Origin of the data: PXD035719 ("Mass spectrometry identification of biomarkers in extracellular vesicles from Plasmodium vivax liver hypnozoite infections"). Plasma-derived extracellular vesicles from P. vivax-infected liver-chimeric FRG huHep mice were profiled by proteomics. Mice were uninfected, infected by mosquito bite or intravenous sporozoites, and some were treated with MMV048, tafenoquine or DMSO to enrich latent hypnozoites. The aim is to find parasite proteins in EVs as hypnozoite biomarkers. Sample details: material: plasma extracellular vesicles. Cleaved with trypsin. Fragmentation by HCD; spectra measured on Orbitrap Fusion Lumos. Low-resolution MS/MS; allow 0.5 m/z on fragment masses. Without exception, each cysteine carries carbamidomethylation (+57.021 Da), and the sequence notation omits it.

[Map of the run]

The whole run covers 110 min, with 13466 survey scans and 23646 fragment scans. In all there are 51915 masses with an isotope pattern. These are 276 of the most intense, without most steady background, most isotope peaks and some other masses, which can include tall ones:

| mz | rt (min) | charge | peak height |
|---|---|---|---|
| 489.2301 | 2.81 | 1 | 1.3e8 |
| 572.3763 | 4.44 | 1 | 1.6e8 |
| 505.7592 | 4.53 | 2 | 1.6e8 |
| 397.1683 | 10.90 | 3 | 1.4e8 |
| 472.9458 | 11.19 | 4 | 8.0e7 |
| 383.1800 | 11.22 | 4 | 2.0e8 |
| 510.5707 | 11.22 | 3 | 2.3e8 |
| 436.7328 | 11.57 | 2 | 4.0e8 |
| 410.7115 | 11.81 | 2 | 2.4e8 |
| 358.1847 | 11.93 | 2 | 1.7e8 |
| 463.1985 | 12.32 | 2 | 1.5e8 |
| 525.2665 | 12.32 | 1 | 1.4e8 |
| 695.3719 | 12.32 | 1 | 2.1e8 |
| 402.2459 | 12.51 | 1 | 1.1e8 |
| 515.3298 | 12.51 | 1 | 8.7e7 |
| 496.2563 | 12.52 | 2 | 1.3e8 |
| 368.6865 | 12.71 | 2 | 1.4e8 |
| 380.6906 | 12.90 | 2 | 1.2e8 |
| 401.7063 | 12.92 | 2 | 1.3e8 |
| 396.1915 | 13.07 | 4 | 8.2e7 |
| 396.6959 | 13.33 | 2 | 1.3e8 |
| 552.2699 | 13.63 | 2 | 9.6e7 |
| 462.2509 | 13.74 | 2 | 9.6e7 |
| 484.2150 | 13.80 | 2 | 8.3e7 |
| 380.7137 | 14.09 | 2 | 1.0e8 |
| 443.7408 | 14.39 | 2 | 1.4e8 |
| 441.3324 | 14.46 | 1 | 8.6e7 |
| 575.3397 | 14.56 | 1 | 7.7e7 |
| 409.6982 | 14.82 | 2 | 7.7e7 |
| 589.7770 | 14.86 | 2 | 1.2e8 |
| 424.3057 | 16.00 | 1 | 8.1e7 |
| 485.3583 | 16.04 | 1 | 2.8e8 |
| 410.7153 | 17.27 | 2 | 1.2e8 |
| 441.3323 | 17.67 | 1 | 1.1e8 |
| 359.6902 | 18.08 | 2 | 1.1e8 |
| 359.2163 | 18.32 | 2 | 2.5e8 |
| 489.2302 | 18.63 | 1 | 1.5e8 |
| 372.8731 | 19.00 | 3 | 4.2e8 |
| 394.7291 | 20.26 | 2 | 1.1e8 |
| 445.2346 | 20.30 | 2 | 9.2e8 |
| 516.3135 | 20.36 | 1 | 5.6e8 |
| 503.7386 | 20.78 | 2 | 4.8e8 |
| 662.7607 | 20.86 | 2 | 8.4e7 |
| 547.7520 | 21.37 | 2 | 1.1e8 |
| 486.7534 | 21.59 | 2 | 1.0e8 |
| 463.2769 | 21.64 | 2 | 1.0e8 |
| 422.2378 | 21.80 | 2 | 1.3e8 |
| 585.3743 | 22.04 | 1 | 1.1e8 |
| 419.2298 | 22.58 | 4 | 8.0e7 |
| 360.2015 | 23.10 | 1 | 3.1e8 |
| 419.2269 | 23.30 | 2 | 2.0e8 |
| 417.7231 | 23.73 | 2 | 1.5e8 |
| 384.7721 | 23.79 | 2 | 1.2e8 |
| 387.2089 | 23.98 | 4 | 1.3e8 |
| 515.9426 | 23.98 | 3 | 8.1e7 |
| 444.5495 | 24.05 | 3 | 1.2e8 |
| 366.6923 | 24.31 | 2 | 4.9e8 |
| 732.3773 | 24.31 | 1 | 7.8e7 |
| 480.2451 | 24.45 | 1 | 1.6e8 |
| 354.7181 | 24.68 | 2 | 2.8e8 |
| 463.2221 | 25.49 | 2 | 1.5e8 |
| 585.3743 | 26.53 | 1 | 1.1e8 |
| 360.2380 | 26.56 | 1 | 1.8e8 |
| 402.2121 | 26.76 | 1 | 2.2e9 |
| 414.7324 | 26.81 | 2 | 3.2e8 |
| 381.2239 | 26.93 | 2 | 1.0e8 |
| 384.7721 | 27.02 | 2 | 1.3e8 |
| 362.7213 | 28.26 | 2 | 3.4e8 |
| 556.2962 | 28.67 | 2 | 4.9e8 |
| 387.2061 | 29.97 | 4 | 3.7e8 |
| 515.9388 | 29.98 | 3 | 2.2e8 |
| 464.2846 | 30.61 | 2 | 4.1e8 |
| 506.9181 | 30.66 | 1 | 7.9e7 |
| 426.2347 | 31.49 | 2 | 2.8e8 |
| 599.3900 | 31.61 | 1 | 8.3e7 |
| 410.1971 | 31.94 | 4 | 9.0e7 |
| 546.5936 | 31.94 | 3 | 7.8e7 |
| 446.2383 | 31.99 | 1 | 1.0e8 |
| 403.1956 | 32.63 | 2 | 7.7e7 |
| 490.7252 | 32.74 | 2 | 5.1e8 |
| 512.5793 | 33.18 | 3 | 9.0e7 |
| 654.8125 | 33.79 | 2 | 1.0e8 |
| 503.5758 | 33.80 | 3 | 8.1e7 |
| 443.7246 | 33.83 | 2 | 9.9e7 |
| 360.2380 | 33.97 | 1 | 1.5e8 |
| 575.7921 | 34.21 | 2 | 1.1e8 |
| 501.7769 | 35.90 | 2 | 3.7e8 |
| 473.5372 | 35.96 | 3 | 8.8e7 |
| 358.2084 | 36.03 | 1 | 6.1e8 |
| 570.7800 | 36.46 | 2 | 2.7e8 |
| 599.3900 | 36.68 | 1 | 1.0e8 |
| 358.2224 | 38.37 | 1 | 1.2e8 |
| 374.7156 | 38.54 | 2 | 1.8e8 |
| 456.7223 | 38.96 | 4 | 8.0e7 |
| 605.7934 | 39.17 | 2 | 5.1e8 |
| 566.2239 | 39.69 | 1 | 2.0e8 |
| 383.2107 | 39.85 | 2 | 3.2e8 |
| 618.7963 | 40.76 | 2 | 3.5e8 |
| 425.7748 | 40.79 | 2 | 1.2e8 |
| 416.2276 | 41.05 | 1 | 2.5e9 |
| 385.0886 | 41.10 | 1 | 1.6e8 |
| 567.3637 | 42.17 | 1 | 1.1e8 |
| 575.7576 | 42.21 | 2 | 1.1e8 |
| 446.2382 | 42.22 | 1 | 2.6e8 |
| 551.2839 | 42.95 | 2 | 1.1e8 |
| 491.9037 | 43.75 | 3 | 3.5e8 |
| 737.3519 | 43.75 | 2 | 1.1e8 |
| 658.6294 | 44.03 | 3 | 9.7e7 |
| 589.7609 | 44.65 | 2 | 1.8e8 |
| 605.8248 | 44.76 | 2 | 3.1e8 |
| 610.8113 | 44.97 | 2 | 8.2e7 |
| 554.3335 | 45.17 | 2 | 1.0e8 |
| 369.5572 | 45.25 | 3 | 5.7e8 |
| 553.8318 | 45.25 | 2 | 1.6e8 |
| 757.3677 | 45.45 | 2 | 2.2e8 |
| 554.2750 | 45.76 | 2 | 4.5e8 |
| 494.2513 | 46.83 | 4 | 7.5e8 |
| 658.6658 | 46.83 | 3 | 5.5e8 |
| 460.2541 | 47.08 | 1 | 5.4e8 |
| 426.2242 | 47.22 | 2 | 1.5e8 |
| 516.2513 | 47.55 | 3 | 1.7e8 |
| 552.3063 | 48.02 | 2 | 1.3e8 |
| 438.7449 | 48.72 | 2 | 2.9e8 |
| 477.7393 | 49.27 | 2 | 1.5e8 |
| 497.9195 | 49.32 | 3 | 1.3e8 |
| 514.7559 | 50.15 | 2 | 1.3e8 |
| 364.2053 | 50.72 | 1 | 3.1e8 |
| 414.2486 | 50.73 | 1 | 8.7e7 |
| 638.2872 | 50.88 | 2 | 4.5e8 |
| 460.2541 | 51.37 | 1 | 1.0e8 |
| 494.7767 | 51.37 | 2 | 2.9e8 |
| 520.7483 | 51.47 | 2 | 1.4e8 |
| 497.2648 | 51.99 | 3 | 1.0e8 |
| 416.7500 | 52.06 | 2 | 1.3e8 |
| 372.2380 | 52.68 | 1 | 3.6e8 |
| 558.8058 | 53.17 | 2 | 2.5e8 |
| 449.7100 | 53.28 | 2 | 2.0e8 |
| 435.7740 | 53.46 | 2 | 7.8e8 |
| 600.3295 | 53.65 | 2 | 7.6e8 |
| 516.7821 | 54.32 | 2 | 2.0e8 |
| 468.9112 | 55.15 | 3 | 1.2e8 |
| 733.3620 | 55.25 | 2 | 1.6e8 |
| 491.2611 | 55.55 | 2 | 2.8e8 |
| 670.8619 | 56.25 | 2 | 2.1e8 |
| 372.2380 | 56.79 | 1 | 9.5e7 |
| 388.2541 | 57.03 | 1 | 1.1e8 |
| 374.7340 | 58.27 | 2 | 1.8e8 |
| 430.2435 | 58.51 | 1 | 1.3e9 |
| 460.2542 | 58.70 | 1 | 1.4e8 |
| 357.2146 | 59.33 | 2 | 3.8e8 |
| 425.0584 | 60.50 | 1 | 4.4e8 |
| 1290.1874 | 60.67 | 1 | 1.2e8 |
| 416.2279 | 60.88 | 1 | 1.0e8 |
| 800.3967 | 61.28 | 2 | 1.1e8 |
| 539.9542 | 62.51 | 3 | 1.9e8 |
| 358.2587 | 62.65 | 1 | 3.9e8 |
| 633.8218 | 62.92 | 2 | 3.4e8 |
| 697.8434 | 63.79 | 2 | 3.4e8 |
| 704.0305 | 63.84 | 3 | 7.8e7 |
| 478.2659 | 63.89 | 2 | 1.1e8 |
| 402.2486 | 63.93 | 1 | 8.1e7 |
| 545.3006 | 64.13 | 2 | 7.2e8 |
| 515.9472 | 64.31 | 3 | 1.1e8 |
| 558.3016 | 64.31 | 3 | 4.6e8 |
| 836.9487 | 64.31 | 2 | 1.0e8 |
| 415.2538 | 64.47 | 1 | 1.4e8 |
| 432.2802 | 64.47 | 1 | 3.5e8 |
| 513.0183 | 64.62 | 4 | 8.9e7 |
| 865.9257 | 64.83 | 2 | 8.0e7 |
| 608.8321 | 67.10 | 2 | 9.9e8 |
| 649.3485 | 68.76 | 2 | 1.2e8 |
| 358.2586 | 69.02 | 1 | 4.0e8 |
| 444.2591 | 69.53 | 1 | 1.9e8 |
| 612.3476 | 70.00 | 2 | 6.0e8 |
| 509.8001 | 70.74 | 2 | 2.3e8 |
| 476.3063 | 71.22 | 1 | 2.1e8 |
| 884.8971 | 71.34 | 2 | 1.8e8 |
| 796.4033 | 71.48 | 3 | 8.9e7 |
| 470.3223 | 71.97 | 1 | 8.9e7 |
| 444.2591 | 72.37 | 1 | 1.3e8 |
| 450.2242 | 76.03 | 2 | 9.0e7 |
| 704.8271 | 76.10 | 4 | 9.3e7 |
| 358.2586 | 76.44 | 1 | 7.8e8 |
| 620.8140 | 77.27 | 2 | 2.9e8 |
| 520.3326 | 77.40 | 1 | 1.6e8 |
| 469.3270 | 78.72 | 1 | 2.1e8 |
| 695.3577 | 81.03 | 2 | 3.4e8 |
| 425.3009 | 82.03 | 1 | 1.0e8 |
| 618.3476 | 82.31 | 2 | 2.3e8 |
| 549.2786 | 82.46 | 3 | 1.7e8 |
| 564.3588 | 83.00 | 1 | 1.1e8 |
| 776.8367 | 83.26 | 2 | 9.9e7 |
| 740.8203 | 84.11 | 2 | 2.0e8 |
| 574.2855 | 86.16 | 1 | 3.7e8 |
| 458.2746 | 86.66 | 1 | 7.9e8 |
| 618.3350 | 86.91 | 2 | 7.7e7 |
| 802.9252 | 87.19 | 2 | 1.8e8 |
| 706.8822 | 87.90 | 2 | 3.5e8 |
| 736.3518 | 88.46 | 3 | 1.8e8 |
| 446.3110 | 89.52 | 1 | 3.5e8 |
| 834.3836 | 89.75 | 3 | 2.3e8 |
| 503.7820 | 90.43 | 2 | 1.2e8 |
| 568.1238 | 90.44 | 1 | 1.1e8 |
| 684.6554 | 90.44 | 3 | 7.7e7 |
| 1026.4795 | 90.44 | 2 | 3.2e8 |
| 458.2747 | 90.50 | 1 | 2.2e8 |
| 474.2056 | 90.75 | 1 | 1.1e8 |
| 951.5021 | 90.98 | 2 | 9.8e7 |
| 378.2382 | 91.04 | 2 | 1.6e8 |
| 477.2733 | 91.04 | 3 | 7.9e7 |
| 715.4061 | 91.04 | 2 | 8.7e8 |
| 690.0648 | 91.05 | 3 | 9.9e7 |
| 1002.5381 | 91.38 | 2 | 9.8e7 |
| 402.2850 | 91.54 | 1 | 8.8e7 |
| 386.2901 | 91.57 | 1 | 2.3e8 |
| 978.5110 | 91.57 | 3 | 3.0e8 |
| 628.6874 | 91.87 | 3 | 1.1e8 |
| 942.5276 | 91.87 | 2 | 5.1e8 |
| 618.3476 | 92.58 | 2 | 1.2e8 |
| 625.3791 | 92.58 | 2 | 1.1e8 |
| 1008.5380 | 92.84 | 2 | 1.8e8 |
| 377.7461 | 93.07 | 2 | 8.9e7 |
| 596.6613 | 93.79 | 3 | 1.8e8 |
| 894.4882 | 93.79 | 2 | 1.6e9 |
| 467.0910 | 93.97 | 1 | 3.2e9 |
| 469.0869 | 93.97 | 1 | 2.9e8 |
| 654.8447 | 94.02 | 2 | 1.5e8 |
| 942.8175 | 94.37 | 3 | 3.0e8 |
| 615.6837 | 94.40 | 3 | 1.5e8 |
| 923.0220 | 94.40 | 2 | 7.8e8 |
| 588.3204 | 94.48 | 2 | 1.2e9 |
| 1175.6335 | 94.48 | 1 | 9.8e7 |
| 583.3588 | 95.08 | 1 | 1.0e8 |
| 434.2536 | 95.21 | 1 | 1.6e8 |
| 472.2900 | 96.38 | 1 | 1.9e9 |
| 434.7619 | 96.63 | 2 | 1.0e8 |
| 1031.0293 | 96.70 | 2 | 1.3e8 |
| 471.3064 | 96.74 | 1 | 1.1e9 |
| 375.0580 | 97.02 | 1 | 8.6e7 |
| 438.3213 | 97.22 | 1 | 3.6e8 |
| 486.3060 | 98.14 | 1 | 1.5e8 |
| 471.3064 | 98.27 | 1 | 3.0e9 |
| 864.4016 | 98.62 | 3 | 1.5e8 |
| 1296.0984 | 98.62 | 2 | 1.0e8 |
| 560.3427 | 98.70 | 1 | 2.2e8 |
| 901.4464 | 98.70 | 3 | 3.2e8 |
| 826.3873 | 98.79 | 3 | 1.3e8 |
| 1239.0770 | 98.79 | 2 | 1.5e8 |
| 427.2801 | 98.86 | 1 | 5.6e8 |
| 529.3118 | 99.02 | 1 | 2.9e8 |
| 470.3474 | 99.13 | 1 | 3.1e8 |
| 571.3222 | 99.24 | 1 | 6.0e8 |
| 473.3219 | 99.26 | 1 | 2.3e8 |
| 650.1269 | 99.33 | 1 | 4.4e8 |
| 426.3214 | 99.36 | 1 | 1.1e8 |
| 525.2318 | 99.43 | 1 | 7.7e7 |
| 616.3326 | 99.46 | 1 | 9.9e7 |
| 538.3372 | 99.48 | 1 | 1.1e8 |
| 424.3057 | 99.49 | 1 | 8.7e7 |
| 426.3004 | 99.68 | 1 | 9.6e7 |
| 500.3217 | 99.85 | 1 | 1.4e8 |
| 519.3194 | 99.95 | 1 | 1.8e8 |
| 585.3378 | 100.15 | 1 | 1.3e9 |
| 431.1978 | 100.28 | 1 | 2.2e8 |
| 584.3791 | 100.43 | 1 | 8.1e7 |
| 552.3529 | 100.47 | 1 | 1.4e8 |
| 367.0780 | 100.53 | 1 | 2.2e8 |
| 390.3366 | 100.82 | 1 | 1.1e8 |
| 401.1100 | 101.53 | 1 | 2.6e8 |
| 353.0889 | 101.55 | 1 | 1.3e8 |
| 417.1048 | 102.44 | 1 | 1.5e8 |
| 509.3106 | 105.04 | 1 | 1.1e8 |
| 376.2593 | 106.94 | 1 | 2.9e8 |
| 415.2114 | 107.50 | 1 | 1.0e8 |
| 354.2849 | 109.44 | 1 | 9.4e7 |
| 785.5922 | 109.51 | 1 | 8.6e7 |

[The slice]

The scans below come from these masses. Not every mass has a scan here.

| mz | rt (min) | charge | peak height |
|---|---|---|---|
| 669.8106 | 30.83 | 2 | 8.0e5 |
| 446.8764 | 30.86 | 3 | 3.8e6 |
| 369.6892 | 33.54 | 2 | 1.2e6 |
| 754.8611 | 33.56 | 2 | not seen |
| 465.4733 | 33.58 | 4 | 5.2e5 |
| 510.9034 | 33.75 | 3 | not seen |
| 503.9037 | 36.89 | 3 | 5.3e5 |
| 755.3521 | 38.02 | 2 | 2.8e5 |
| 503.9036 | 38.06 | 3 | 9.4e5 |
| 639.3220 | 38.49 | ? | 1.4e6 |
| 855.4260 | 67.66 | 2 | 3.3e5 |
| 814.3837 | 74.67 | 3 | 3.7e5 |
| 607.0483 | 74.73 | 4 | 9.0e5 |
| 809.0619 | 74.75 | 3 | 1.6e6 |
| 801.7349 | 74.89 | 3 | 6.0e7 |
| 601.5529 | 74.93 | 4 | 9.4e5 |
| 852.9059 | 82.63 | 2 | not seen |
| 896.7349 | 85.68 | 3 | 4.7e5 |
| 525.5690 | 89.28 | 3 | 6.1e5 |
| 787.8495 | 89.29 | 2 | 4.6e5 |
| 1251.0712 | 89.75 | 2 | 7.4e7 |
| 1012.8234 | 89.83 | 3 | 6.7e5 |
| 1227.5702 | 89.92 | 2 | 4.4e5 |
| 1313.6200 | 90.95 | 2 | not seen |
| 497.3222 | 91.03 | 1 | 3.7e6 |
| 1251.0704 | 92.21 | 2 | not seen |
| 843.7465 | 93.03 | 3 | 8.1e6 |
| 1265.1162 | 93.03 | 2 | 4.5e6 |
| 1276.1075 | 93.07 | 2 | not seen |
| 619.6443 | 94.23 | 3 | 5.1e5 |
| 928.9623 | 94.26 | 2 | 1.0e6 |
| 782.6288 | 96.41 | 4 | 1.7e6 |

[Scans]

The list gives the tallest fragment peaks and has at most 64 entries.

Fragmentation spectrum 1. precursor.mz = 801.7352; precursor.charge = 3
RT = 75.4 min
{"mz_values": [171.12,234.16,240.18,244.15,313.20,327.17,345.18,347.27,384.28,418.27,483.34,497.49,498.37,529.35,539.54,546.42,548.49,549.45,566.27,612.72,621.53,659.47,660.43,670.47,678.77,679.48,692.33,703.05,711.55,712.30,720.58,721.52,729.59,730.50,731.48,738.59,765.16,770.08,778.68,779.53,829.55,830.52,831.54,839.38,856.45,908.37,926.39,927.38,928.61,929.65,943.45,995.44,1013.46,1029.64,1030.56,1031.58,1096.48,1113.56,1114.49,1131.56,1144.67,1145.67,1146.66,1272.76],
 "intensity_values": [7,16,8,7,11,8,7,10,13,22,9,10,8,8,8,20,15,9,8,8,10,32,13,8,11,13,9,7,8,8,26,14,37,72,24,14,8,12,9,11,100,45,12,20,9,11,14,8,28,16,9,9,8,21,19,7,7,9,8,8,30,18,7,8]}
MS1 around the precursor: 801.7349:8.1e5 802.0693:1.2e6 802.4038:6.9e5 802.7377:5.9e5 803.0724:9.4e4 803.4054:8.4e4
Top hit: QQNSHGGFSSTQDTVVALQALSK (confidence 99%)
Peak annotations:
829.55,y8
730.50,y7
830.52,y8 iso1
729.59,b14-H2O 2+
659.47,y6
1144.67,y11
928.61,y9
731.48,y7 iso1
418.27,y4
1029.64,y10
839.38,b8-NH3
546.42,y5
1145.67,y11 iso1
234.16,y2
926.39,b9-NH3
738.59,b14 2+
660.43,y6 iso1
347.27,y3
621.53,b12-H2O 2+
856.45,b8
943.45,b9
692.33,b7-NH3
1272.76,y12
240.18,b2-NH3
529.35,y5-NH3
1013.46,b10-NH3
927.38,b9-NH3 iso1
566.27,b11 2+
1131.56,b11

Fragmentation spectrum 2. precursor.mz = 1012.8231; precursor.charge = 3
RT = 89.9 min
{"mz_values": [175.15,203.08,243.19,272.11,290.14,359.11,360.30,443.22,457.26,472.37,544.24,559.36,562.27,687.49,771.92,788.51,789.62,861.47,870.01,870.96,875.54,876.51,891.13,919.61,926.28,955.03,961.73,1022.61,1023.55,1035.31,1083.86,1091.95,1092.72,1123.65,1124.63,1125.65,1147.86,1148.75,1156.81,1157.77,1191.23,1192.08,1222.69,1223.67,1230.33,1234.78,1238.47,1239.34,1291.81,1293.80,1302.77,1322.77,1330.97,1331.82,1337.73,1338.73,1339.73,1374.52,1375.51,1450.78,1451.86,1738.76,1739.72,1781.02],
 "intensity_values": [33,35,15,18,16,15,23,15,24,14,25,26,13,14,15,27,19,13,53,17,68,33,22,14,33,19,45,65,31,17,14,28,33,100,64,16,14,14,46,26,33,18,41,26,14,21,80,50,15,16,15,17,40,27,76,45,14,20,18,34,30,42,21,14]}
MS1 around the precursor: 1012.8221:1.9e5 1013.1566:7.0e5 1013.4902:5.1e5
Top hit: SDSSGQYENFAASNKLDVTFSTQSALLR (confidence 99%)
Peak annotations:
1123.65,y10
1238.47,y22 2+
1337.73,y12
875.54,y8
1022.61,y9
1124.63,y10 iso1
1156.81,y21 2+
1338.73,y12 iso1
961.73,y18 2+
1222.69,y11
1330.97,y24 2+
203.08,b2
1450.78,y13
876.51,y8 iso1
175.15,y1
926.28,y17 2+
1023.55,y9 iso1
1451.86,y13 iso1
1091.95,y20 2+
788.51,y7
559.36,y5
1223.67,y11 iso1
544.24,b6-H2O
1374.52,y25 2+
272.11,b3-H2O
1035.31,y19 2+
290.14,b3
359.11,b4-H2O
687.49,y6
472.37,y4
1147.86,y21-H2O 2+
562.27,b6

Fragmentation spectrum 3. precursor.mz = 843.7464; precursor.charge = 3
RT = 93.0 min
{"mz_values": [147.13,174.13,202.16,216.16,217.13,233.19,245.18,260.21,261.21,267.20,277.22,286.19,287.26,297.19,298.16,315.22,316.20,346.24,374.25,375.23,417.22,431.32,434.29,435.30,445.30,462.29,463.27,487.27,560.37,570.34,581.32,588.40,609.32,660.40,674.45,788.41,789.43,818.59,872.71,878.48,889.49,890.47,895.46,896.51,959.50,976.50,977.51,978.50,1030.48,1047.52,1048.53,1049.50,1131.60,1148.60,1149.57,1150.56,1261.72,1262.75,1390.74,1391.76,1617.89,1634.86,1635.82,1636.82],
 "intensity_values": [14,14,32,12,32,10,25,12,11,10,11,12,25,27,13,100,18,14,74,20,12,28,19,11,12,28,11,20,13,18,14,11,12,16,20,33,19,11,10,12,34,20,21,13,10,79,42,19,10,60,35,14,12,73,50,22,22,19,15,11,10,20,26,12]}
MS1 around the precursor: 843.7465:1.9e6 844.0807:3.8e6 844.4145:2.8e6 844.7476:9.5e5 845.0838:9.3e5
Top hit: NSLFFSAQPFEITASTNNEGNLK (confidence 99%)
Peak annotations:
315.22,b3
976.50,y9
374.25,y3
1148.60,y11
1047.52,y10
1149.57,y11 iso1
977.51,y9 iso1
1048.53,y10 iso1
889.49,y8
788.41,y7
202.16,b2
431.32,y4
462.29,b4
297.19,b3-H2O
1635.82,y15 iso1
287.26,a3
1261.72,y12
895.46,b8
375.23,y3 iso1
1634.86,y15
674.45,y6
890.47,y8 iso1
789.43,y7 iso1
1262.75,y12 iso1
434.29,a4
570.34,b10 2+
1390.74,y13
174.13,a2
581.32,a5
147.13,y1
896.51,b8 iso1
560.37,y5
445.30,b4-NH3 or y8 2+
878.48,b8-NH3
1131.60,y11-NH3
609.32,b5
260.21,y2
216.16,y4 2+
463.27,b4 iso1
1391.76,y13 iso1
959.50,y9-NH3
1030.48,y10-NH3

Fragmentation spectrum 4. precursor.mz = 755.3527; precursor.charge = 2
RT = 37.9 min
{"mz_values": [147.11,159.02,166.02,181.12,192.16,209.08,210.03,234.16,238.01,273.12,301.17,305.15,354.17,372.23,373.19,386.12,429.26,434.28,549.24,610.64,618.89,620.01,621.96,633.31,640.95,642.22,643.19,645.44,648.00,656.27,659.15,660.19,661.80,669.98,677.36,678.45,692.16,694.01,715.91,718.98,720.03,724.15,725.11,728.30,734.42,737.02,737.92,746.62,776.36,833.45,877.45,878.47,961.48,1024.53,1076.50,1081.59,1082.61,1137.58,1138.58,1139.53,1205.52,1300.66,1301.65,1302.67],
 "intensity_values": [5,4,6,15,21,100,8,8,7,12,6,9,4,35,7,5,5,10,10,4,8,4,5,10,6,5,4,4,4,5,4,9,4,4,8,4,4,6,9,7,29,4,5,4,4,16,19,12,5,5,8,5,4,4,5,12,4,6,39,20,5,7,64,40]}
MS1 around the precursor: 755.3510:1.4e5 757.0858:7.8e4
Top hit: AHYGGFTVQN[+0.9840]EASK (confidence 98%)
Peak annotations:
209.08,b2
1301.65,y12
1302.67,y12 iso1
1138.58,y11
372.23,b3
720.03,y13 2+
192.16,b2-NH3
1139.53,y11 iso1
181.12,a2
746.62,parent-H2O 2+
1081.59,y10
549.24,y5
434.28,y4
633.31,b6
305.15,y3
677.36,y6
234.16,y2
877.45,y8
373.19,b3 iso1
1076.50,b10
147.11,y1
833.45,b8
776.36,y7
878.47,y8 iso1
429.26,b4
1205.52,b11
1024.53,y9
734.42,b7
961.48,b9
354.17,b3-H2O
678.45,y6 iso1
1082.61,y10 iso1

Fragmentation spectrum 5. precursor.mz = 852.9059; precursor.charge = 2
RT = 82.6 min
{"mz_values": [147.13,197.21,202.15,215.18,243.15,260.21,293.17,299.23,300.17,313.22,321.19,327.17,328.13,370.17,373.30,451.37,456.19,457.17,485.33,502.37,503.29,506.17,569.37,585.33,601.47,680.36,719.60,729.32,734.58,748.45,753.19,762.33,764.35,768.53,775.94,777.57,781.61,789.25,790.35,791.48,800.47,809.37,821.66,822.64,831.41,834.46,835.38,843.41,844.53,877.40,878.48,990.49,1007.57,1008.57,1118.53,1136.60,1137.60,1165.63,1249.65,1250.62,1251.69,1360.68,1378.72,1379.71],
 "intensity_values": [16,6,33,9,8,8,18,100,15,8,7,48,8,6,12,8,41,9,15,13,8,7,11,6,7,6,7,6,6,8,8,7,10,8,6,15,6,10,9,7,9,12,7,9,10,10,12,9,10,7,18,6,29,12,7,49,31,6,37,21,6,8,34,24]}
Top hit: YYEIEENM[+31.9898]VELIK (confidence 90%)
Peak annotations:
299.23,a2
1136.60,y9
327.17,b2
456.19,b3
1249.65,y10
1378.72,y11
1137.60,y9 iso1
1007.57,y8
1379.71,y11 iso1
1250.62,y10 iso1
878.48,y7
147.13,y1
485.33,y4-NH3
502.37,y4
809.37,b6-H2O
373.30,y3
1008.57,y8 iso1
569.37,b4
764.35,y6
457.17,b3 iso1
243.15,y2-NH3
1360.68,y11-H2O
260.21,y2
601.47,y5
1118.53,y9-H2O
680.36,b5-H2O
990.49,y8-NH3

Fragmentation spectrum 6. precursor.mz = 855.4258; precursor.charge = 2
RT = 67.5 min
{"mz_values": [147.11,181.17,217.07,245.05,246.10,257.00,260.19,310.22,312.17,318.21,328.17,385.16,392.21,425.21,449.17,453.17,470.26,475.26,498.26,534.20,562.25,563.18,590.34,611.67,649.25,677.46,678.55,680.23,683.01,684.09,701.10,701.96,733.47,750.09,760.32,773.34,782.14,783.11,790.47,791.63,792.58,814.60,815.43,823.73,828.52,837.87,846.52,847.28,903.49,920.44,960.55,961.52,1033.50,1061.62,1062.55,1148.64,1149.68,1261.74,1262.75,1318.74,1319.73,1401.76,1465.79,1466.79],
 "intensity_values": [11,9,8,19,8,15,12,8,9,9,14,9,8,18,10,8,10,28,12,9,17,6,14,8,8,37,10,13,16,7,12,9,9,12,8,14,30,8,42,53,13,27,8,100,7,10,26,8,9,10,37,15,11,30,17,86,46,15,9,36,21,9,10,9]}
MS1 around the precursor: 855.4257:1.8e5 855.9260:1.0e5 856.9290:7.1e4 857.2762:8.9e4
Top hit: M[+15.9949]PM[+15.9949]GLSTGIISDSQIK (confidence 99%)
Peak annotations:
1148.64,y11
1149.68,y11 iso1
790.47,y7
677.46,y6
960.55,y9
1318.74,y13
1061.62,y10
782.14,y15 2+
475.26,y4
846.52,parent-H2O 2+
1319.73,y13 iso1
245.05,b2
1062.55,y10 iso1
562.25,b5
1261.74,y12
961.52,y9 iso1
590.34,y5
260.19,y2
147.11,y1
1033.50,b10
678.55,y6 iso1
1465.79,y14
920.44,b9
449.17,b4
1466.79,y14 iso1
534.20,a5
733.47,y14 2+
903.49,y8
1262.75,y12 iso1
217.07,a2
392.21,b3
649.25,b6
563.18,b5 iso1

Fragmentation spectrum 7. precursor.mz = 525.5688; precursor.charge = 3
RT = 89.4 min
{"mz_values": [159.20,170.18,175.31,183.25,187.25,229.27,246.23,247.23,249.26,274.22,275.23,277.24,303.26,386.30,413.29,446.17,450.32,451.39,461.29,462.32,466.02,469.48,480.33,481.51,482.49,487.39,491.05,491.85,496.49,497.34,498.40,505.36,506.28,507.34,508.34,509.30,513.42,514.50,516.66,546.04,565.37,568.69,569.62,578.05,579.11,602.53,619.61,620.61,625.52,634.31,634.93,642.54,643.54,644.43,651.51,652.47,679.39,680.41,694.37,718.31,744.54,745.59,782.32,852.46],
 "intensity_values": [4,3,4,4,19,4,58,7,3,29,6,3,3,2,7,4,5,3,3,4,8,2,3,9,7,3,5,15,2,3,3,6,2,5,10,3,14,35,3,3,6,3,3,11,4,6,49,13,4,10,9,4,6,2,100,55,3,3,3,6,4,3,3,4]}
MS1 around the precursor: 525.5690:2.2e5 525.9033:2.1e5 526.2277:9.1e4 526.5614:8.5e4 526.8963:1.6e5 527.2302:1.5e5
Top hit: SWFEPLVEDM[+15.9949]QR plus a sodium ion in place of a proton (+21.982 Da), site not determined (confidence 90%)
Peak annotations:
651.51,y10 2+
246.23,a2
274.22,b2
578.05,y9 2+
565.37,y4
450.32,y3
159.20,imm(W)
303.26,y2
694.37,y5
782.32,b6

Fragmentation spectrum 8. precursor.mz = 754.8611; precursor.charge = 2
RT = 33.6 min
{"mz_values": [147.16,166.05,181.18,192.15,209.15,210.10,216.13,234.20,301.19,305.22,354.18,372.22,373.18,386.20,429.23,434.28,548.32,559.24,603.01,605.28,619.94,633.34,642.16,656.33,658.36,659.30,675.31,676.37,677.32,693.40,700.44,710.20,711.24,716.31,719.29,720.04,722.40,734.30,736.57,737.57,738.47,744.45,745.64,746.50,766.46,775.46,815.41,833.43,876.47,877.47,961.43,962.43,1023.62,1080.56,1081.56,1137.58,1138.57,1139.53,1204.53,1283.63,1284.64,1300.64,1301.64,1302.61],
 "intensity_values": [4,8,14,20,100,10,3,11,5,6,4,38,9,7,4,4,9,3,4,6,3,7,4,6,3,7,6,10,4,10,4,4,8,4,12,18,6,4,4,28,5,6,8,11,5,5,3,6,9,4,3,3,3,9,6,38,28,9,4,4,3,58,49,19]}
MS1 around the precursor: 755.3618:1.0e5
Against scan 4, the neutral mass is about 0.98 Da lighter. Shared peaks include that scan's b6, b7, b8, b9, y1, y2, y3 and y4.
Top hit: AHYGGFTVQNEASK (confidence 99%)
Peak annotations:
209.15,b2
1300.64,y12
1301.64,y12 iso1
1137.58,y11
372.22,b3
1138.57,y11 iso1
192.15,b2-NH3
181.18,a2
719.29,y13 2+
234.20,y2
676.37,y6
1080.56,y10
876.47,y8
373.18,b3 iso1
548.32,y5
659.30,y6-NH3
633.34,b6
305.22,y3
1081.56,y10 iso1
833.43,b8
605.28,a6
775.46,y7
716.31,b7-H2O
434.28,y4
677.32,y6 iso1
429.23,b4
354.18,b3-H2O
1283.63,y12-NH3
1204.53,b11
147.16,y1
877.47,y8 iso1
734.30,b7
1284.64,y12-NH3 iso1
1023.62,y9
815.41,b8-H2O
658.36,y6-H2O
961.43,b9
216.13,y2-H2O

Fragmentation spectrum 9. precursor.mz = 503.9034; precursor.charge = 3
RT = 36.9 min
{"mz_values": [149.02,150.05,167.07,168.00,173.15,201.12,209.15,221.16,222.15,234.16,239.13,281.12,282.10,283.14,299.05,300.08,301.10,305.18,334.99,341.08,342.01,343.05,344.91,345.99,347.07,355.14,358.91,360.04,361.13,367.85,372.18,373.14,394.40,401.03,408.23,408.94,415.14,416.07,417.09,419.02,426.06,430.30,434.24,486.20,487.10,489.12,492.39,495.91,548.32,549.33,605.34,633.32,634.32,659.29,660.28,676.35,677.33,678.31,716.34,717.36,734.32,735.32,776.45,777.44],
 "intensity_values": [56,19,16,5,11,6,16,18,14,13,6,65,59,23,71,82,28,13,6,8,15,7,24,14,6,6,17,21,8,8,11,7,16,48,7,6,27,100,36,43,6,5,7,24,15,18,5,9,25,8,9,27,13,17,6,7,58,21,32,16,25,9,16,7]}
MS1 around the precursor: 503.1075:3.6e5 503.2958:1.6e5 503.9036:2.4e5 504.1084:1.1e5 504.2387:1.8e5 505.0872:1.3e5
Same neutral mass as scan 4, in a different charge state. A modification may sit on another residue here, which would move the fragments between the two sites. The peaks in common include scan 4's b3, b6, b7, y2, y3, y4, y6 and y7.
Top hit: AHYGGFTVQ[+0.9840]NEASK (confidence 55%) or AHYGGFTVQN[+0.9840]EASK (confidence 45%)
The site of the modification is ambiguous.
Peak annotations (first sequence):
677.33,y6
716.34,b7-H2O
633.32,b6
548.32,y5
734.32,b7
486.20,b5
678.31,y6 iso1
358.91,b7-H2O 2+
659.29,y6-H2O
776.45,y7
209.15,b2
717.36,b7-H2O iso1
305.18,y3
234.16,y2
634.32,b6 iso1
372.18,b3
735.32,b7 iso1
605.34,a6
367.85,b7 2+
549.33,y5 iso1
434.24,y4
777.44,y7 iso1
408.23,b8-H2O 2+
430.30,y8-H2O 2+

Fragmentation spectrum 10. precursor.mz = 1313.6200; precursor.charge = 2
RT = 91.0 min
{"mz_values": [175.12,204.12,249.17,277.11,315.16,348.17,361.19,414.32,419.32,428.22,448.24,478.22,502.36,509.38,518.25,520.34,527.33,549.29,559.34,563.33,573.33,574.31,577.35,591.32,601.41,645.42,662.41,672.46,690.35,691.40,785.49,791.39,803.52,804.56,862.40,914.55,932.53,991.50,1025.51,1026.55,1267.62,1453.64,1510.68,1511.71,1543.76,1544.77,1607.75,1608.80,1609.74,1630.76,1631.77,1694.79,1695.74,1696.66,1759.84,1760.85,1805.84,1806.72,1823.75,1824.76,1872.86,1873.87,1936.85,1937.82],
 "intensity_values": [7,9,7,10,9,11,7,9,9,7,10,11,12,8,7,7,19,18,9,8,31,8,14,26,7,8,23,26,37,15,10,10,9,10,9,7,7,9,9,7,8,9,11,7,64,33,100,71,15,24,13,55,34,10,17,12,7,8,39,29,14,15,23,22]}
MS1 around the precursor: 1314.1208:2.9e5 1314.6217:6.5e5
Top hit: LYAATAVIESPGGEM[+15.9949]EEAELTSWR (confidence 99%)
Peak annotations:
1607.75,y14
1608.80,y14 iso1
1694.79,y15
1823.75,y16
690.35,b7
1695.74,y15 iso1
573.33,b6-H2O
1824.76,y16 iso1
672.46,b7-H2O
591.32,b6
1936.85,y17
662.41,y5
1937.82,y17 iso1
549.29,y4
691.40,b7 iso1
502.36,b5-H2O
348.17,b3
1510.68,y13
277.11,b2
804.56,y14 2+
448.24,y3
791.39,y6
785.49,b8-H2O
991.50,y8
862.40,y7
1453.64,y12
419.32,b4
803.52,b8
563.33,a6
645.42,y5-NH3
1267.62,y10
361.19,y2
932.53,b9
914.55,b9-H2O
249.17,a2
1511.71,y13 iso1
1805.84,y16-H2O
175.12,y1
520.34,b5

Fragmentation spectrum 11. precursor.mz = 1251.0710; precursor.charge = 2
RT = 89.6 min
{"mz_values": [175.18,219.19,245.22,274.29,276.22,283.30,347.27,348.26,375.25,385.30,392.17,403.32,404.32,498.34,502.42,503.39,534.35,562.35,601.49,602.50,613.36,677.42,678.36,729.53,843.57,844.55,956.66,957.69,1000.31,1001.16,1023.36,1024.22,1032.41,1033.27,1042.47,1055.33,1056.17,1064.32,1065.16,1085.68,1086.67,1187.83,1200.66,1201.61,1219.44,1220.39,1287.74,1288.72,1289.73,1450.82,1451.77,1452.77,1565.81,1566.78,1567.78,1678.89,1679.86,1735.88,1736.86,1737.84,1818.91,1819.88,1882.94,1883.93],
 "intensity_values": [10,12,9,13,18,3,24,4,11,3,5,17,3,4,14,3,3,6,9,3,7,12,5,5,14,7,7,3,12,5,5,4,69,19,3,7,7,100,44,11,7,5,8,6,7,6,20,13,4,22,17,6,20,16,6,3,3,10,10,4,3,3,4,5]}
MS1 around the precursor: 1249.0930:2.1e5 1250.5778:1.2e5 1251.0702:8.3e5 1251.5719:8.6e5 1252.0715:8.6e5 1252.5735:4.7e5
Top hit: AM[+15.9949]GVPM[+31.9898]MGLDYSDEINQVVEVR (confidence 45%) or AM[+15.9949]GVPMM[+31.9898]GLDYSDEINQVVEVR (confidence 45%)
The site of the modification is ambiguous.
Peak annotations (first sequence):
1064.32,y18 2+
347.27,a4
1450.82,y12
1287.74,y11
1565.81,y13
276.22,b3
403.32,y3
1451.77,y12 iso1
1566.78,y13 iso1
502.42,y4
843.57,y7
1288.72,y11 iso1
274.29,y2
219.19,b2
375.25,b4
1085.68,y9
175.18,y1
1736.86,y15 iso1
1735.88,y15
601.49,y5
1200.66,y10
956.66,y8
1086.67,y9 iso1
844.55,y7 iso1
1201.61,y10 iso1
729.53,y6
1883.93,b17-NH3
1882.94,b17-H2O
1679.86,y14 iso1
503.39,y4 iso1
957.69,y8 iso1
404.32,y3 iso1
1678.89,y14
385.30,y3-H2O
602.50,y5 iso1

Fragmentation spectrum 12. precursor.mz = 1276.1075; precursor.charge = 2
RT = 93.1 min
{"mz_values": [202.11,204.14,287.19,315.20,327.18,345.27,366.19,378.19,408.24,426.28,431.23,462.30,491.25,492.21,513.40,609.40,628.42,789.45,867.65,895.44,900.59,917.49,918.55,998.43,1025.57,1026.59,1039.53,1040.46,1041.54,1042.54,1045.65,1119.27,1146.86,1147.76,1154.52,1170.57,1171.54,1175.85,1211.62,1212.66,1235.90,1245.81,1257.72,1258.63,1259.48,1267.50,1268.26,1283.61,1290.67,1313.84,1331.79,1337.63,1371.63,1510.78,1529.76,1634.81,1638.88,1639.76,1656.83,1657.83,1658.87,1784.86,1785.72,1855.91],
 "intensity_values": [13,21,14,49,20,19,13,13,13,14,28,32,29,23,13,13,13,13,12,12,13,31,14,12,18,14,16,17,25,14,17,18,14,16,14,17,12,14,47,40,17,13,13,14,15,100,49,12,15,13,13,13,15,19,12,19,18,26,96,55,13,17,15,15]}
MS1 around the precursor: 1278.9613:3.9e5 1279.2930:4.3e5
Top hit: no reliable match

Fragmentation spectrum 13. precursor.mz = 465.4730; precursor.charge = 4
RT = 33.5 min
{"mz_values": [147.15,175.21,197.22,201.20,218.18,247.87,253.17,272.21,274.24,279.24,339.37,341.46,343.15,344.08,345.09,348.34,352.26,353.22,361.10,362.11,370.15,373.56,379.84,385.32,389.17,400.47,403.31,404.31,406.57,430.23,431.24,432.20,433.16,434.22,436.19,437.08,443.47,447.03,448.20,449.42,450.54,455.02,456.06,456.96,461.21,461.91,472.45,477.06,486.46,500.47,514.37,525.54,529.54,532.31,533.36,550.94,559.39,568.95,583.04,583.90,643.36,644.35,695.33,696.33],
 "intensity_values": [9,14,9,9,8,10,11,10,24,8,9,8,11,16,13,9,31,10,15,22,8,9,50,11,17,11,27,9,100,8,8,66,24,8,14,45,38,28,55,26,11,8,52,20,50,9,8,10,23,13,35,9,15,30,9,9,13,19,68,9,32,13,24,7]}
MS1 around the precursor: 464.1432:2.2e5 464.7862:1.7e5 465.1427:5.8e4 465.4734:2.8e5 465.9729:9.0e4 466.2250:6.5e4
Top hit: DRLEEVREHM[+31.9898]EEVR (confidence 90%)
Peak annotations:
406.57,y9 3+
583.04,b9 2+
461.21,parent-H2O 4+
514.37,b8 2+ or b4
643.36,b5
532.31,y4
403.31,y3
274.24,y2
695.33,y5
175.21,y1
559.39,y8 2+
644.35,b5 iso1
385.32,b3 or y3-H2O
272.21,b2
533.36,y4 iso1
404.31,y3 iso1
472.45,y7-H2O 2+
696.33,y5 iso1

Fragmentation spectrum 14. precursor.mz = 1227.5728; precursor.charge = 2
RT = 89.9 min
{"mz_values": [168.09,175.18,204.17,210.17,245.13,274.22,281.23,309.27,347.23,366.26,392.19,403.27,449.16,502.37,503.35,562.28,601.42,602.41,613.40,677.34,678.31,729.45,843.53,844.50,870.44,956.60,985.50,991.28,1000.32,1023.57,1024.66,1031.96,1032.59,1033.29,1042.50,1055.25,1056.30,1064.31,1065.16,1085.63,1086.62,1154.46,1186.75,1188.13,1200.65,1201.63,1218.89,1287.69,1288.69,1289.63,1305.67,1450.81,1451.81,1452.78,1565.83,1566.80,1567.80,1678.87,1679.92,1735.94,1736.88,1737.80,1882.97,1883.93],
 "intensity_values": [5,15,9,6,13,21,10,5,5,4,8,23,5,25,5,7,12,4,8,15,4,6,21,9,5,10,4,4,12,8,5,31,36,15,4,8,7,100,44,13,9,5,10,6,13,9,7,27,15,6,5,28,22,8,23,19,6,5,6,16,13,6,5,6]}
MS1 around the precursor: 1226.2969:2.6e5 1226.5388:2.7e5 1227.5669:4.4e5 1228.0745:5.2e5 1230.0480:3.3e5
Top hit: AMGVPMMGLDYSDEINQVVEVR isolated at M+1 (confidence 20%) or AMGVPMMGLDYSDEIN[+0.9840]QVVEVR (confidence 10%)
A deamidated peptide is hard to tell from a heavier isotope of the unmodified one.
Peak annotations (first sequence):
1450.81,y12
1287.69,y11
502.37,y4
403.27,y3
1565.83,y13
1451.81,y12 iso1
274.22,y2
843.53,y7
1566.80,y13 iso1
1735.94,y15
1288.69,y11 iso1
175.18,y1 or a2
1200.65,y10
1085.63,y9
1736.88,y15 iso1
601.42,y5
956.60,y8
844.50,y7 iso1
1201.63,y10 iso1
1086.62,y9 iso1
1679.92,y14 iso1
729.45,y6
870.44,b9-H2O
1678.87,y14
503.35,y4 iso1
602.41,y5 iso1
985.50,b10-H2O

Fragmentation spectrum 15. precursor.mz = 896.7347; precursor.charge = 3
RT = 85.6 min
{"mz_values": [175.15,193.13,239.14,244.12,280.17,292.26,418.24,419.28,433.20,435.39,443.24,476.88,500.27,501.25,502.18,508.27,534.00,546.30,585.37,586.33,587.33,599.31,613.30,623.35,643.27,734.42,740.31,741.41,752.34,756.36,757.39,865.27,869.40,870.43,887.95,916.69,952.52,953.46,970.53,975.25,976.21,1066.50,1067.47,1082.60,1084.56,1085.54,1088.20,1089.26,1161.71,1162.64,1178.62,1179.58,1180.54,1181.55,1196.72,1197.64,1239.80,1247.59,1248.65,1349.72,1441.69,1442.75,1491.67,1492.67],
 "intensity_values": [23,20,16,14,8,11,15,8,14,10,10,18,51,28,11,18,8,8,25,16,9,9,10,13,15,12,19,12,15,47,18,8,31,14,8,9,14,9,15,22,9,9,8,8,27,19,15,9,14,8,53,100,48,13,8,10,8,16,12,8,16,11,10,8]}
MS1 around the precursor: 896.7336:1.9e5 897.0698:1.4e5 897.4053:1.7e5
Top hit: THSDSDILTNIEDPSSHVPEFSSSS (confidence 99%)
Peak annotations:
1179.58,b11-H2O
500.27,a5
1180.54,b11-H2O iso1
756.36,b7
869.40,b8
1084.56,b10
175.15,y2-H2O
975.25,b18 2+
193.13,y2
740.31,y7
1085.54,b10 iso1
757.39,b7 iso1
1247.59,y12
239.14,b2
1441.69,b13
643.27,y6 or b6
970.53,b9
1088.20,b20 2+
870.43,b8 iso1
1161.71,b21 2+
952.52,b9-H2O
741.41,y7 iso1
1442.75,b13 iso1
435.39,b8 2+
1197.64,b11
1491.67,y14
916.69,b17-H2O 2+
953.46,b9-H2O iso1
1066.50,b10-H2O
599.31,b11 2+
1492.67,y14 iso1
1239.80,b23-H2O 2+
280.17,y3

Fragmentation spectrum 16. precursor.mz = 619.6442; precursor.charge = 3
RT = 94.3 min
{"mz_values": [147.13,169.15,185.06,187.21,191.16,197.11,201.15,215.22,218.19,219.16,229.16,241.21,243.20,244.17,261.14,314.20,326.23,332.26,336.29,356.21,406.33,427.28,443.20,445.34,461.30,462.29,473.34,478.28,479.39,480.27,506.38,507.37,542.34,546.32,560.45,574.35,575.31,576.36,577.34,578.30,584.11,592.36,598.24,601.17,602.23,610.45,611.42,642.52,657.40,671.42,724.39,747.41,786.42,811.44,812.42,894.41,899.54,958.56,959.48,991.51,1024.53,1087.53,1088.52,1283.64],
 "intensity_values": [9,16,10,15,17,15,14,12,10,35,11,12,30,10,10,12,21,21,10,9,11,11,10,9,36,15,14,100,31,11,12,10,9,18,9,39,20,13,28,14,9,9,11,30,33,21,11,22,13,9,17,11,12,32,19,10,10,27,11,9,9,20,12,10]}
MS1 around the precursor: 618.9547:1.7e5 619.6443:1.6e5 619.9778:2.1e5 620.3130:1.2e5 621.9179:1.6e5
Top hit: FALEIPVEFSM[+15.9949]VPM[+31.9898]AK (confidence 90%)
Peak annotations:
478.28,y4
574.35,b5
461.30,b4
219.16,b2
811.44,y7
479.39,y4 iso1
577.34,y5
958.56,y8
642.52,y11 2+
332.26,b3
1087.53,y9
575.31,b5 iso1
812.42,y7 iso1
724.39,y6
191.16,a2 or y3 2+
462.29,b4 iso1
201.15,b2-H2O or y2-NH3
578.30,y5 iso1
314.20,b3-H2O
1088.52,y9 iso1
406.33,y7 2+
959.48,y8 iso1
899.54,b8
443.20,b4-H2O
218.19,y2
1283.64,y11
671.42,b6
147.13,y1

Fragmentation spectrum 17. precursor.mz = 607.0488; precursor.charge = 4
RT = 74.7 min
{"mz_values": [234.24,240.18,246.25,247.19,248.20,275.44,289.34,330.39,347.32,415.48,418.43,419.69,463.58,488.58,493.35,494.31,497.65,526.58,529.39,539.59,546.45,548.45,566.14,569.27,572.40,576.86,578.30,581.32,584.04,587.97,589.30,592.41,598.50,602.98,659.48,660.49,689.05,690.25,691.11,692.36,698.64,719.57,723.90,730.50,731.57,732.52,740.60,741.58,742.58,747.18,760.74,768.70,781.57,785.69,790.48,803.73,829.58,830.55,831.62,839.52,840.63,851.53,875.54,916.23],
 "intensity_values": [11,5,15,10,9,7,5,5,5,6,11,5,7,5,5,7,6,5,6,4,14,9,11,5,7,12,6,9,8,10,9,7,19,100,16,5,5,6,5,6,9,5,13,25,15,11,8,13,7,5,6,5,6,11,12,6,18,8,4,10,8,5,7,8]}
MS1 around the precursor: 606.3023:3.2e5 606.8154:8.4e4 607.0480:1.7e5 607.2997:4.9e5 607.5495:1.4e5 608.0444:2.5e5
Compared with scan 1, this peptide measures about 21.98 Da heavier. Shared peaks include scan 1's y2, y3, y4, y5, y6, y7 and y8.
Top hit: QQNSHGGFSSTQDTVVALQALSK plus a sodium ion in place of a proton (+21.982 Da), site not determined (confidence 90%)
Peak annotations:
602.98,parent-H2O 4+
730.50,y7
829.58,y8
659.48,y6
731.57,y7 iso1
546.45,y5
723.90,y21 3+
785.69,y15 2+
234.24,y2
418.43,y4
698.64,y13 2+
740.60,b14-H2O 2+
916.23,y18 2+
830.55,y8 iso1
584.04,y11 2+
692.36,b7-NH3
529.39,y5-NH3
578.30,b5-NH3
240.18,b2-NH3
347.32,y3
660.49,y6 iso1

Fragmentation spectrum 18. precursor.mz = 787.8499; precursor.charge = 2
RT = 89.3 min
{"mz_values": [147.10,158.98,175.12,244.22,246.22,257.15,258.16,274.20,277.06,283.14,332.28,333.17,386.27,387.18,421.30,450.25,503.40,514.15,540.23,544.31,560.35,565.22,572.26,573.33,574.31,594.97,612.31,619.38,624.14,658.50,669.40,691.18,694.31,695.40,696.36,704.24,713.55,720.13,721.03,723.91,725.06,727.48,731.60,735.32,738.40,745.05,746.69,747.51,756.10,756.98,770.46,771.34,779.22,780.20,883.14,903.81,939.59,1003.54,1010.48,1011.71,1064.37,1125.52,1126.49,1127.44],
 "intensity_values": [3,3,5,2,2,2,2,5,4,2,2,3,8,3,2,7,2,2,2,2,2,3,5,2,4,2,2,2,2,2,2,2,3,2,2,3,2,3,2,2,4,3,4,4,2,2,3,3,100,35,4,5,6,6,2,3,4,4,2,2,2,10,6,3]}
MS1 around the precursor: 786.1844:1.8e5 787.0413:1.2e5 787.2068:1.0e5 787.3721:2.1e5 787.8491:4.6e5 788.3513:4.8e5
Top hit: SWFEPLVEDM[+15.9949]QR with a sodium ion in place of a proton (+21.982 Da); the site is not settled (confidence 40%)
Peak annotations:
1125.52,b9
450.25,y3
1126.49,b9 iso1
572.26,b4
175.12,y1
274.20,b2
1003.54,y8
565.22,y4
694.31,y5
421.30,b3
573.33,b4 iso1
246.22,a2
1010.48,b8

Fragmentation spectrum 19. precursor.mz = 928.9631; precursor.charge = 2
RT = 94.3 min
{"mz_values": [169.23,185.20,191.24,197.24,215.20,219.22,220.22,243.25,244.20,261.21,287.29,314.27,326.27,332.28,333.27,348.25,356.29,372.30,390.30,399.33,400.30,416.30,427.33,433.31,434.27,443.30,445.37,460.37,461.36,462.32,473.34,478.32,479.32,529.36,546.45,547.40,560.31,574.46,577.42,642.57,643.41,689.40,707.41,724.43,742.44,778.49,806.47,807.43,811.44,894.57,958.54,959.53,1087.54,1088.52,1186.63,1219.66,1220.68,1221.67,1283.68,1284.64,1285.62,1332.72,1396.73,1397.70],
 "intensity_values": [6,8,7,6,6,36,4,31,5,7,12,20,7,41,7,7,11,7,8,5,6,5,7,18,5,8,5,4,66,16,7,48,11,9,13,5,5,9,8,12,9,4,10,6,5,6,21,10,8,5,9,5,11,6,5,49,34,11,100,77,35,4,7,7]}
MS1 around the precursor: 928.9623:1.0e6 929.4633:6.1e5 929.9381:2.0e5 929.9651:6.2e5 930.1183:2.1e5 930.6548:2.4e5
Same neutral mass as scan 16, at another charge and at about the same time. The peaks in common include that scan's y4, y5, y6, y7, y8, y9, y11 and y11 2+.
Top hit: FALEIPVEFSM[+15.9949]VPM[+31.9898]AK (confidence 90%)
Peak annotations:
1283.68,y11
1284.64,y11 iso1
461.36,b4
478.32,y4
332.28,b3
219.22,b2
314.27,b3-H2O
433.31,a4
462.32,b4 iso1
546.45,a5
642.57,y11 2+
479.32,y4 iso1
1087.54,y9
707.41,y6-NH3
958.54,y8
574.46,b5
811.44,y7
443.30,b4-H2O
577.42,y5
191.24,a2
1396.73,y12
1397.70,y12 iso1
1088.52,y9 iso1
724.43,y6
959.53,y8 iso1
742.44,a7
1186.63,y10
560.31,y5-NH3
460.37,y4-H2O

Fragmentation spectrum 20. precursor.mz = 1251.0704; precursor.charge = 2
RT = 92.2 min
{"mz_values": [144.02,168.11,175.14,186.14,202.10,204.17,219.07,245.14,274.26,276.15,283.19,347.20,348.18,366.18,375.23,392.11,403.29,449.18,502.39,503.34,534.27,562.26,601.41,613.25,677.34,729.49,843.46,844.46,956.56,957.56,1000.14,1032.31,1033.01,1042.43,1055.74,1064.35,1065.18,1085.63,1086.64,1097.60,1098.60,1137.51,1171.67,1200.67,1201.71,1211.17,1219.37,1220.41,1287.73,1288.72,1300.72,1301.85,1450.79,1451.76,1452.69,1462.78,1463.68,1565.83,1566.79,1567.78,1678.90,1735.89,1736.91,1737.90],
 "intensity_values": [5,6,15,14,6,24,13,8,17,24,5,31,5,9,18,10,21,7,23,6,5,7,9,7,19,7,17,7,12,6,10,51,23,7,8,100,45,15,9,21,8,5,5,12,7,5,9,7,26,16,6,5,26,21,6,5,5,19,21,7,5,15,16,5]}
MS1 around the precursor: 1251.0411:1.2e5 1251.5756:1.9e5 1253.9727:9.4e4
Top hit: AM[+15.9949]GVPM[+31.9898]MGLDYSDEINQVVEVR (confidence 45%) or AM[+15.9949]GVPMM[+31.9898]GLDYSDEINQVVEVR (confidence 40%)
The site of the modification is ambiguous.
Peak annotations (first sequence):
1064.35,y18 2+
347.20,a4
1450.79,y12
1287.73,y11
276.15,b3
502.39,y4
403.29,y3
1451.76,y12 iso1
1566.79,y13 iso1
1565.83,y13
375.23,b4
274.26,y2
843.46,y7
1288.72,y11 iso1
1736.91,y15 iso1
1735.89,y15
1085.63,y9
175.14,y1
219.07,b2
1200.67,y10
956.56,y8
601.41,y5
1086.64,y9 iso1
844.46,y7 iso1
1201.71,y10 iso1
729.49,y6
957.56,y8 iso1
503.34,y4 iso1
202.10,b2-NH3
1678.90,y14

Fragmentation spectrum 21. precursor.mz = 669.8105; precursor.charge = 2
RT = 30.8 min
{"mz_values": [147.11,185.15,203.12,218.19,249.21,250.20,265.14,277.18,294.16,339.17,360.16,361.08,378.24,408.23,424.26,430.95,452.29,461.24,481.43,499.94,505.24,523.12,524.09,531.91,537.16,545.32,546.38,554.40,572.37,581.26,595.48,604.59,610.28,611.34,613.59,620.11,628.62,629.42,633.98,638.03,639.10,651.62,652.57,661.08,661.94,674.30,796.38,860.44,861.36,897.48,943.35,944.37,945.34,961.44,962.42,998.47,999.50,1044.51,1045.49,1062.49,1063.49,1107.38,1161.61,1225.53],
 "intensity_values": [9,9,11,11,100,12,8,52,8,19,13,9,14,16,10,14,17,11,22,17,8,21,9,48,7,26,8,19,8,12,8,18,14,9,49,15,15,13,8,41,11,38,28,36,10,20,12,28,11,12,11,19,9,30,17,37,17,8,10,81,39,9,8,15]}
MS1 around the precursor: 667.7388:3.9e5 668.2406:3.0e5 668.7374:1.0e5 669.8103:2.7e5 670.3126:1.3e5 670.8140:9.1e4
Top hit: IYTTWEHNM[+15.9949]K (confidence 99%)
Peak annotations:
249.21,a2
1062.49,y8
277.18,b2
613.59,y9 2+
531.91,y8 2+
1063.49,y8 iso1
661.08,parent-H2O 2+
961.44,y7
860.44,y6
545.32,y4
481.43,y7 2+
674.30,y5
944.37,y7-NH3
962.42,y7 iso1
408.23,y3
1225.53,y9
378.24,b3
430.95,y6 2+
360.16,b3-H2O
861.36,y6 iso1
461.24,b4-H2O
1045.49,b8
945.34,y7-NH3 iso1
147.11,y1
546.38,y4 iso1
294.16,y2
1044.51,y8-H2O

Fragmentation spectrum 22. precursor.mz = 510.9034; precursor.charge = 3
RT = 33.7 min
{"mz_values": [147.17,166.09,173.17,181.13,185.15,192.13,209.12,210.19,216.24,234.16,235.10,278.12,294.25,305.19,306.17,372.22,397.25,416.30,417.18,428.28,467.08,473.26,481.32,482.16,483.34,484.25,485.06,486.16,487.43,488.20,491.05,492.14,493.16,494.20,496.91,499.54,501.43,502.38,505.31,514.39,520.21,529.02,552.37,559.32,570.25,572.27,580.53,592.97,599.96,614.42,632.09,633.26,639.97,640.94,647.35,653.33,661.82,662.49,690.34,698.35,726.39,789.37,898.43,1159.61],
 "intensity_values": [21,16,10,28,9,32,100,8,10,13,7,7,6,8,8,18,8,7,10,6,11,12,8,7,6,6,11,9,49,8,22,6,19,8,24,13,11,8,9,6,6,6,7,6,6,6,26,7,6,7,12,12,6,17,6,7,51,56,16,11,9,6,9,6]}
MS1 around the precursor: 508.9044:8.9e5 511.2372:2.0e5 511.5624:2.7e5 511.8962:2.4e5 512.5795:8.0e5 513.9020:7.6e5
Compared with scan 8, this peptide measures about 21.98 Da heavier. The peaks in common include scan 8's b2, b3, b6, y1, y2 and y3. Shifted by that mass: scan 8's y5 to 570.25, y6 to 698.35, y8 to 898.43, y11 to 1159.61.
Top hit: AHYGGFTVQNEASK with a sodium ion in place of a proton (+21.982 Da) (unlocalised) (confidence 90%)
Peak annotations:
209.12,b2
661.82,y12 2+
487.43,y13 3+
181.13,a2
580.53,y11 2+
147.17,y1
372.22,b3
234.16,y2
633.26,b6
698.35,y6
216.24,y2-H2O
417.18,b8 2+
505.31,parent-H2O 3+
898.43,y8
305.19,y3
570.25,y5
514.39,y9-H2O 2+
1159.61,y11

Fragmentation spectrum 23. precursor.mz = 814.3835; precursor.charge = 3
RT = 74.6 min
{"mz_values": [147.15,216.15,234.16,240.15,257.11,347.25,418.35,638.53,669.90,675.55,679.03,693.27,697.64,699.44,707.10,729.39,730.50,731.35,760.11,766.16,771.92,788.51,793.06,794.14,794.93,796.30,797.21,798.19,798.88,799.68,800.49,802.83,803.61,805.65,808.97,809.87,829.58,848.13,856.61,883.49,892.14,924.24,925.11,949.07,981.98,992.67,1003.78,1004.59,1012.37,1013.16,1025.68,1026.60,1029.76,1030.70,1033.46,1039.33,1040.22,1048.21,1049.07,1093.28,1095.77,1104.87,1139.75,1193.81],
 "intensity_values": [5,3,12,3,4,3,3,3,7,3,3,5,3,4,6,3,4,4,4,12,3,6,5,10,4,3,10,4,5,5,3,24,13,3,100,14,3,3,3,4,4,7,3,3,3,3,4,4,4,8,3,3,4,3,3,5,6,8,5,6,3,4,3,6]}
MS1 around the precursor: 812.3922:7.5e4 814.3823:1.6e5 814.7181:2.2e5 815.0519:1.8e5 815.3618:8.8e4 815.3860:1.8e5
Against scan 1, this peptide measures about 37.94 Da heavier. The peaks in common include scan 1's y2, y3, y4, y7, y8 and y10.
Top hit: QQNSHGGFSSTQDTVVALQALSK plus a calcium ion in place of two protons (+37.947 Da), site not determined (confidence 90%)
Peak annotations:
234.16,y2
766.16,y22-NH3 3+ or y22-H2O 3+
1048.21,b20 2+
147.15,y1
1029.76,y10
257.11,b2
730.50,y7
347.25,y3
418.35,y4
829.58,y8
1030.70,y10 iso1
992.67,y19 2+
216.15,y2-H2O

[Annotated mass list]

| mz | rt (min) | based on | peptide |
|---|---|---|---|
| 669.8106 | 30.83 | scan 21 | IYTTWEHNM[+15.9949]K |
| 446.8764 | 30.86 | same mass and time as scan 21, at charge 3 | IYTTWEHNM[+15.9949]K |
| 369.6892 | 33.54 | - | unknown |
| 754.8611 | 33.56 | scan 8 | AHYGGFTVQNEASK |
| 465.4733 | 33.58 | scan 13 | DRLEEVREHM[+31.9898]EEVR |
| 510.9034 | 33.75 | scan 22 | AHYGGFTVQNEASK with a sodium ion in place of a proton (+21.982 Da); the site is not settled |
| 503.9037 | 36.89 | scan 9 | AHYGGFTVQ[+0.9840]NEASK (site uncertain) |
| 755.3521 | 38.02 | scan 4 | AHYGGFTVQN[+0.9840]EASK |
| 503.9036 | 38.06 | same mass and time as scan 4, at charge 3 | AHYGGFTVQN[+0.9840]EASK |
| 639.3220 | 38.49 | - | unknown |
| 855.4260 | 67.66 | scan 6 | M[+15.9949]PM[+15.9949]GLSTGIISDSQIK |
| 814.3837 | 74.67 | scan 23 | QQNSHGGFSSTQDTVVALQALSK + a calcium ion in place of two protons (+37.947 Da) (site open) |
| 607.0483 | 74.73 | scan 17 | QQNSHGGFSSTQDTVVALQALSK with a sodium ion in place of a proton (+21.982 Da) (unlocalised) |
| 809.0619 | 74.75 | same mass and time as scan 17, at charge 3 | QQNSHGGFSSTQDTVVALQALSK with a sodium ion in place of a proton (+21.982 Da); the site is not settled |
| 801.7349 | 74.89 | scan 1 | QQNSHGGFSSTQDTVVALQALSK |
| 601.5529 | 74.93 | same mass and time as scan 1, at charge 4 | QQNSHGGFSSTQDTVVALQALSK |
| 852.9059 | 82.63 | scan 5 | YYEIEENM[+31.9898]VELIK |
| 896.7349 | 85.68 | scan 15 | THSDSDILTNIEDPSSHVPEFSSSS |
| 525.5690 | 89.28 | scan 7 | SWFEPLVEDM[+15.9949]QR and a sodium ion in place of a proton (+21.982 Da), position not fixed by the fragments |
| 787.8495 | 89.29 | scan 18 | SWFEPLVEDM[+15.9949]QR with a sodium ion in place of a proton (+21.982 Da) (unlocalised) (only a guess) |
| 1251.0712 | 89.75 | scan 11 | AM[+15.9949]GVPM[+31.9898]MGLDYSDEINQVVEVR (site uncertain) |
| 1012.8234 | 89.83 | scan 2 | SDSSGQYENFAASNKLDVTFSTQSALLR |
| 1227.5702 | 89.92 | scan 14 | AMGVPMMGLDYSDEINQVVEVR isolated at M+1 (only a guess) |
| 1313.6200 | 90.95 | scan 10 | LYAATAVIESPGGEM[+15.9949]EEAELTSWR |
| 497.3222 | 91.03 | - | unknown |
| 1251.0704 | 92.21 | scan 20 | AM[+15.9949]GVPM[+31.9898]MGLDYSDEINQVVEVR (site uncertain) |
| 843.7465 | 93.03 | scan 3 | NSLFFSAQPFEITASTNNEGNLK |
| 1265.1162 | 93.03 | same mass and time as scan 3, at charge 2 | NSLFFSAQPFEITASTNNEGNLK |
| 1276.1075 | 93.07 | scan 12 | unknown |
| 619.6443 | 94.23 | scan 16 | FALEIPVEFSM[+15.9949]VPM[+31.9898]AK |
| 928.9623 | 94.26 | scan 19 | FALEIPVEFSM[+15.9949]VPM[+31.9898]AK |
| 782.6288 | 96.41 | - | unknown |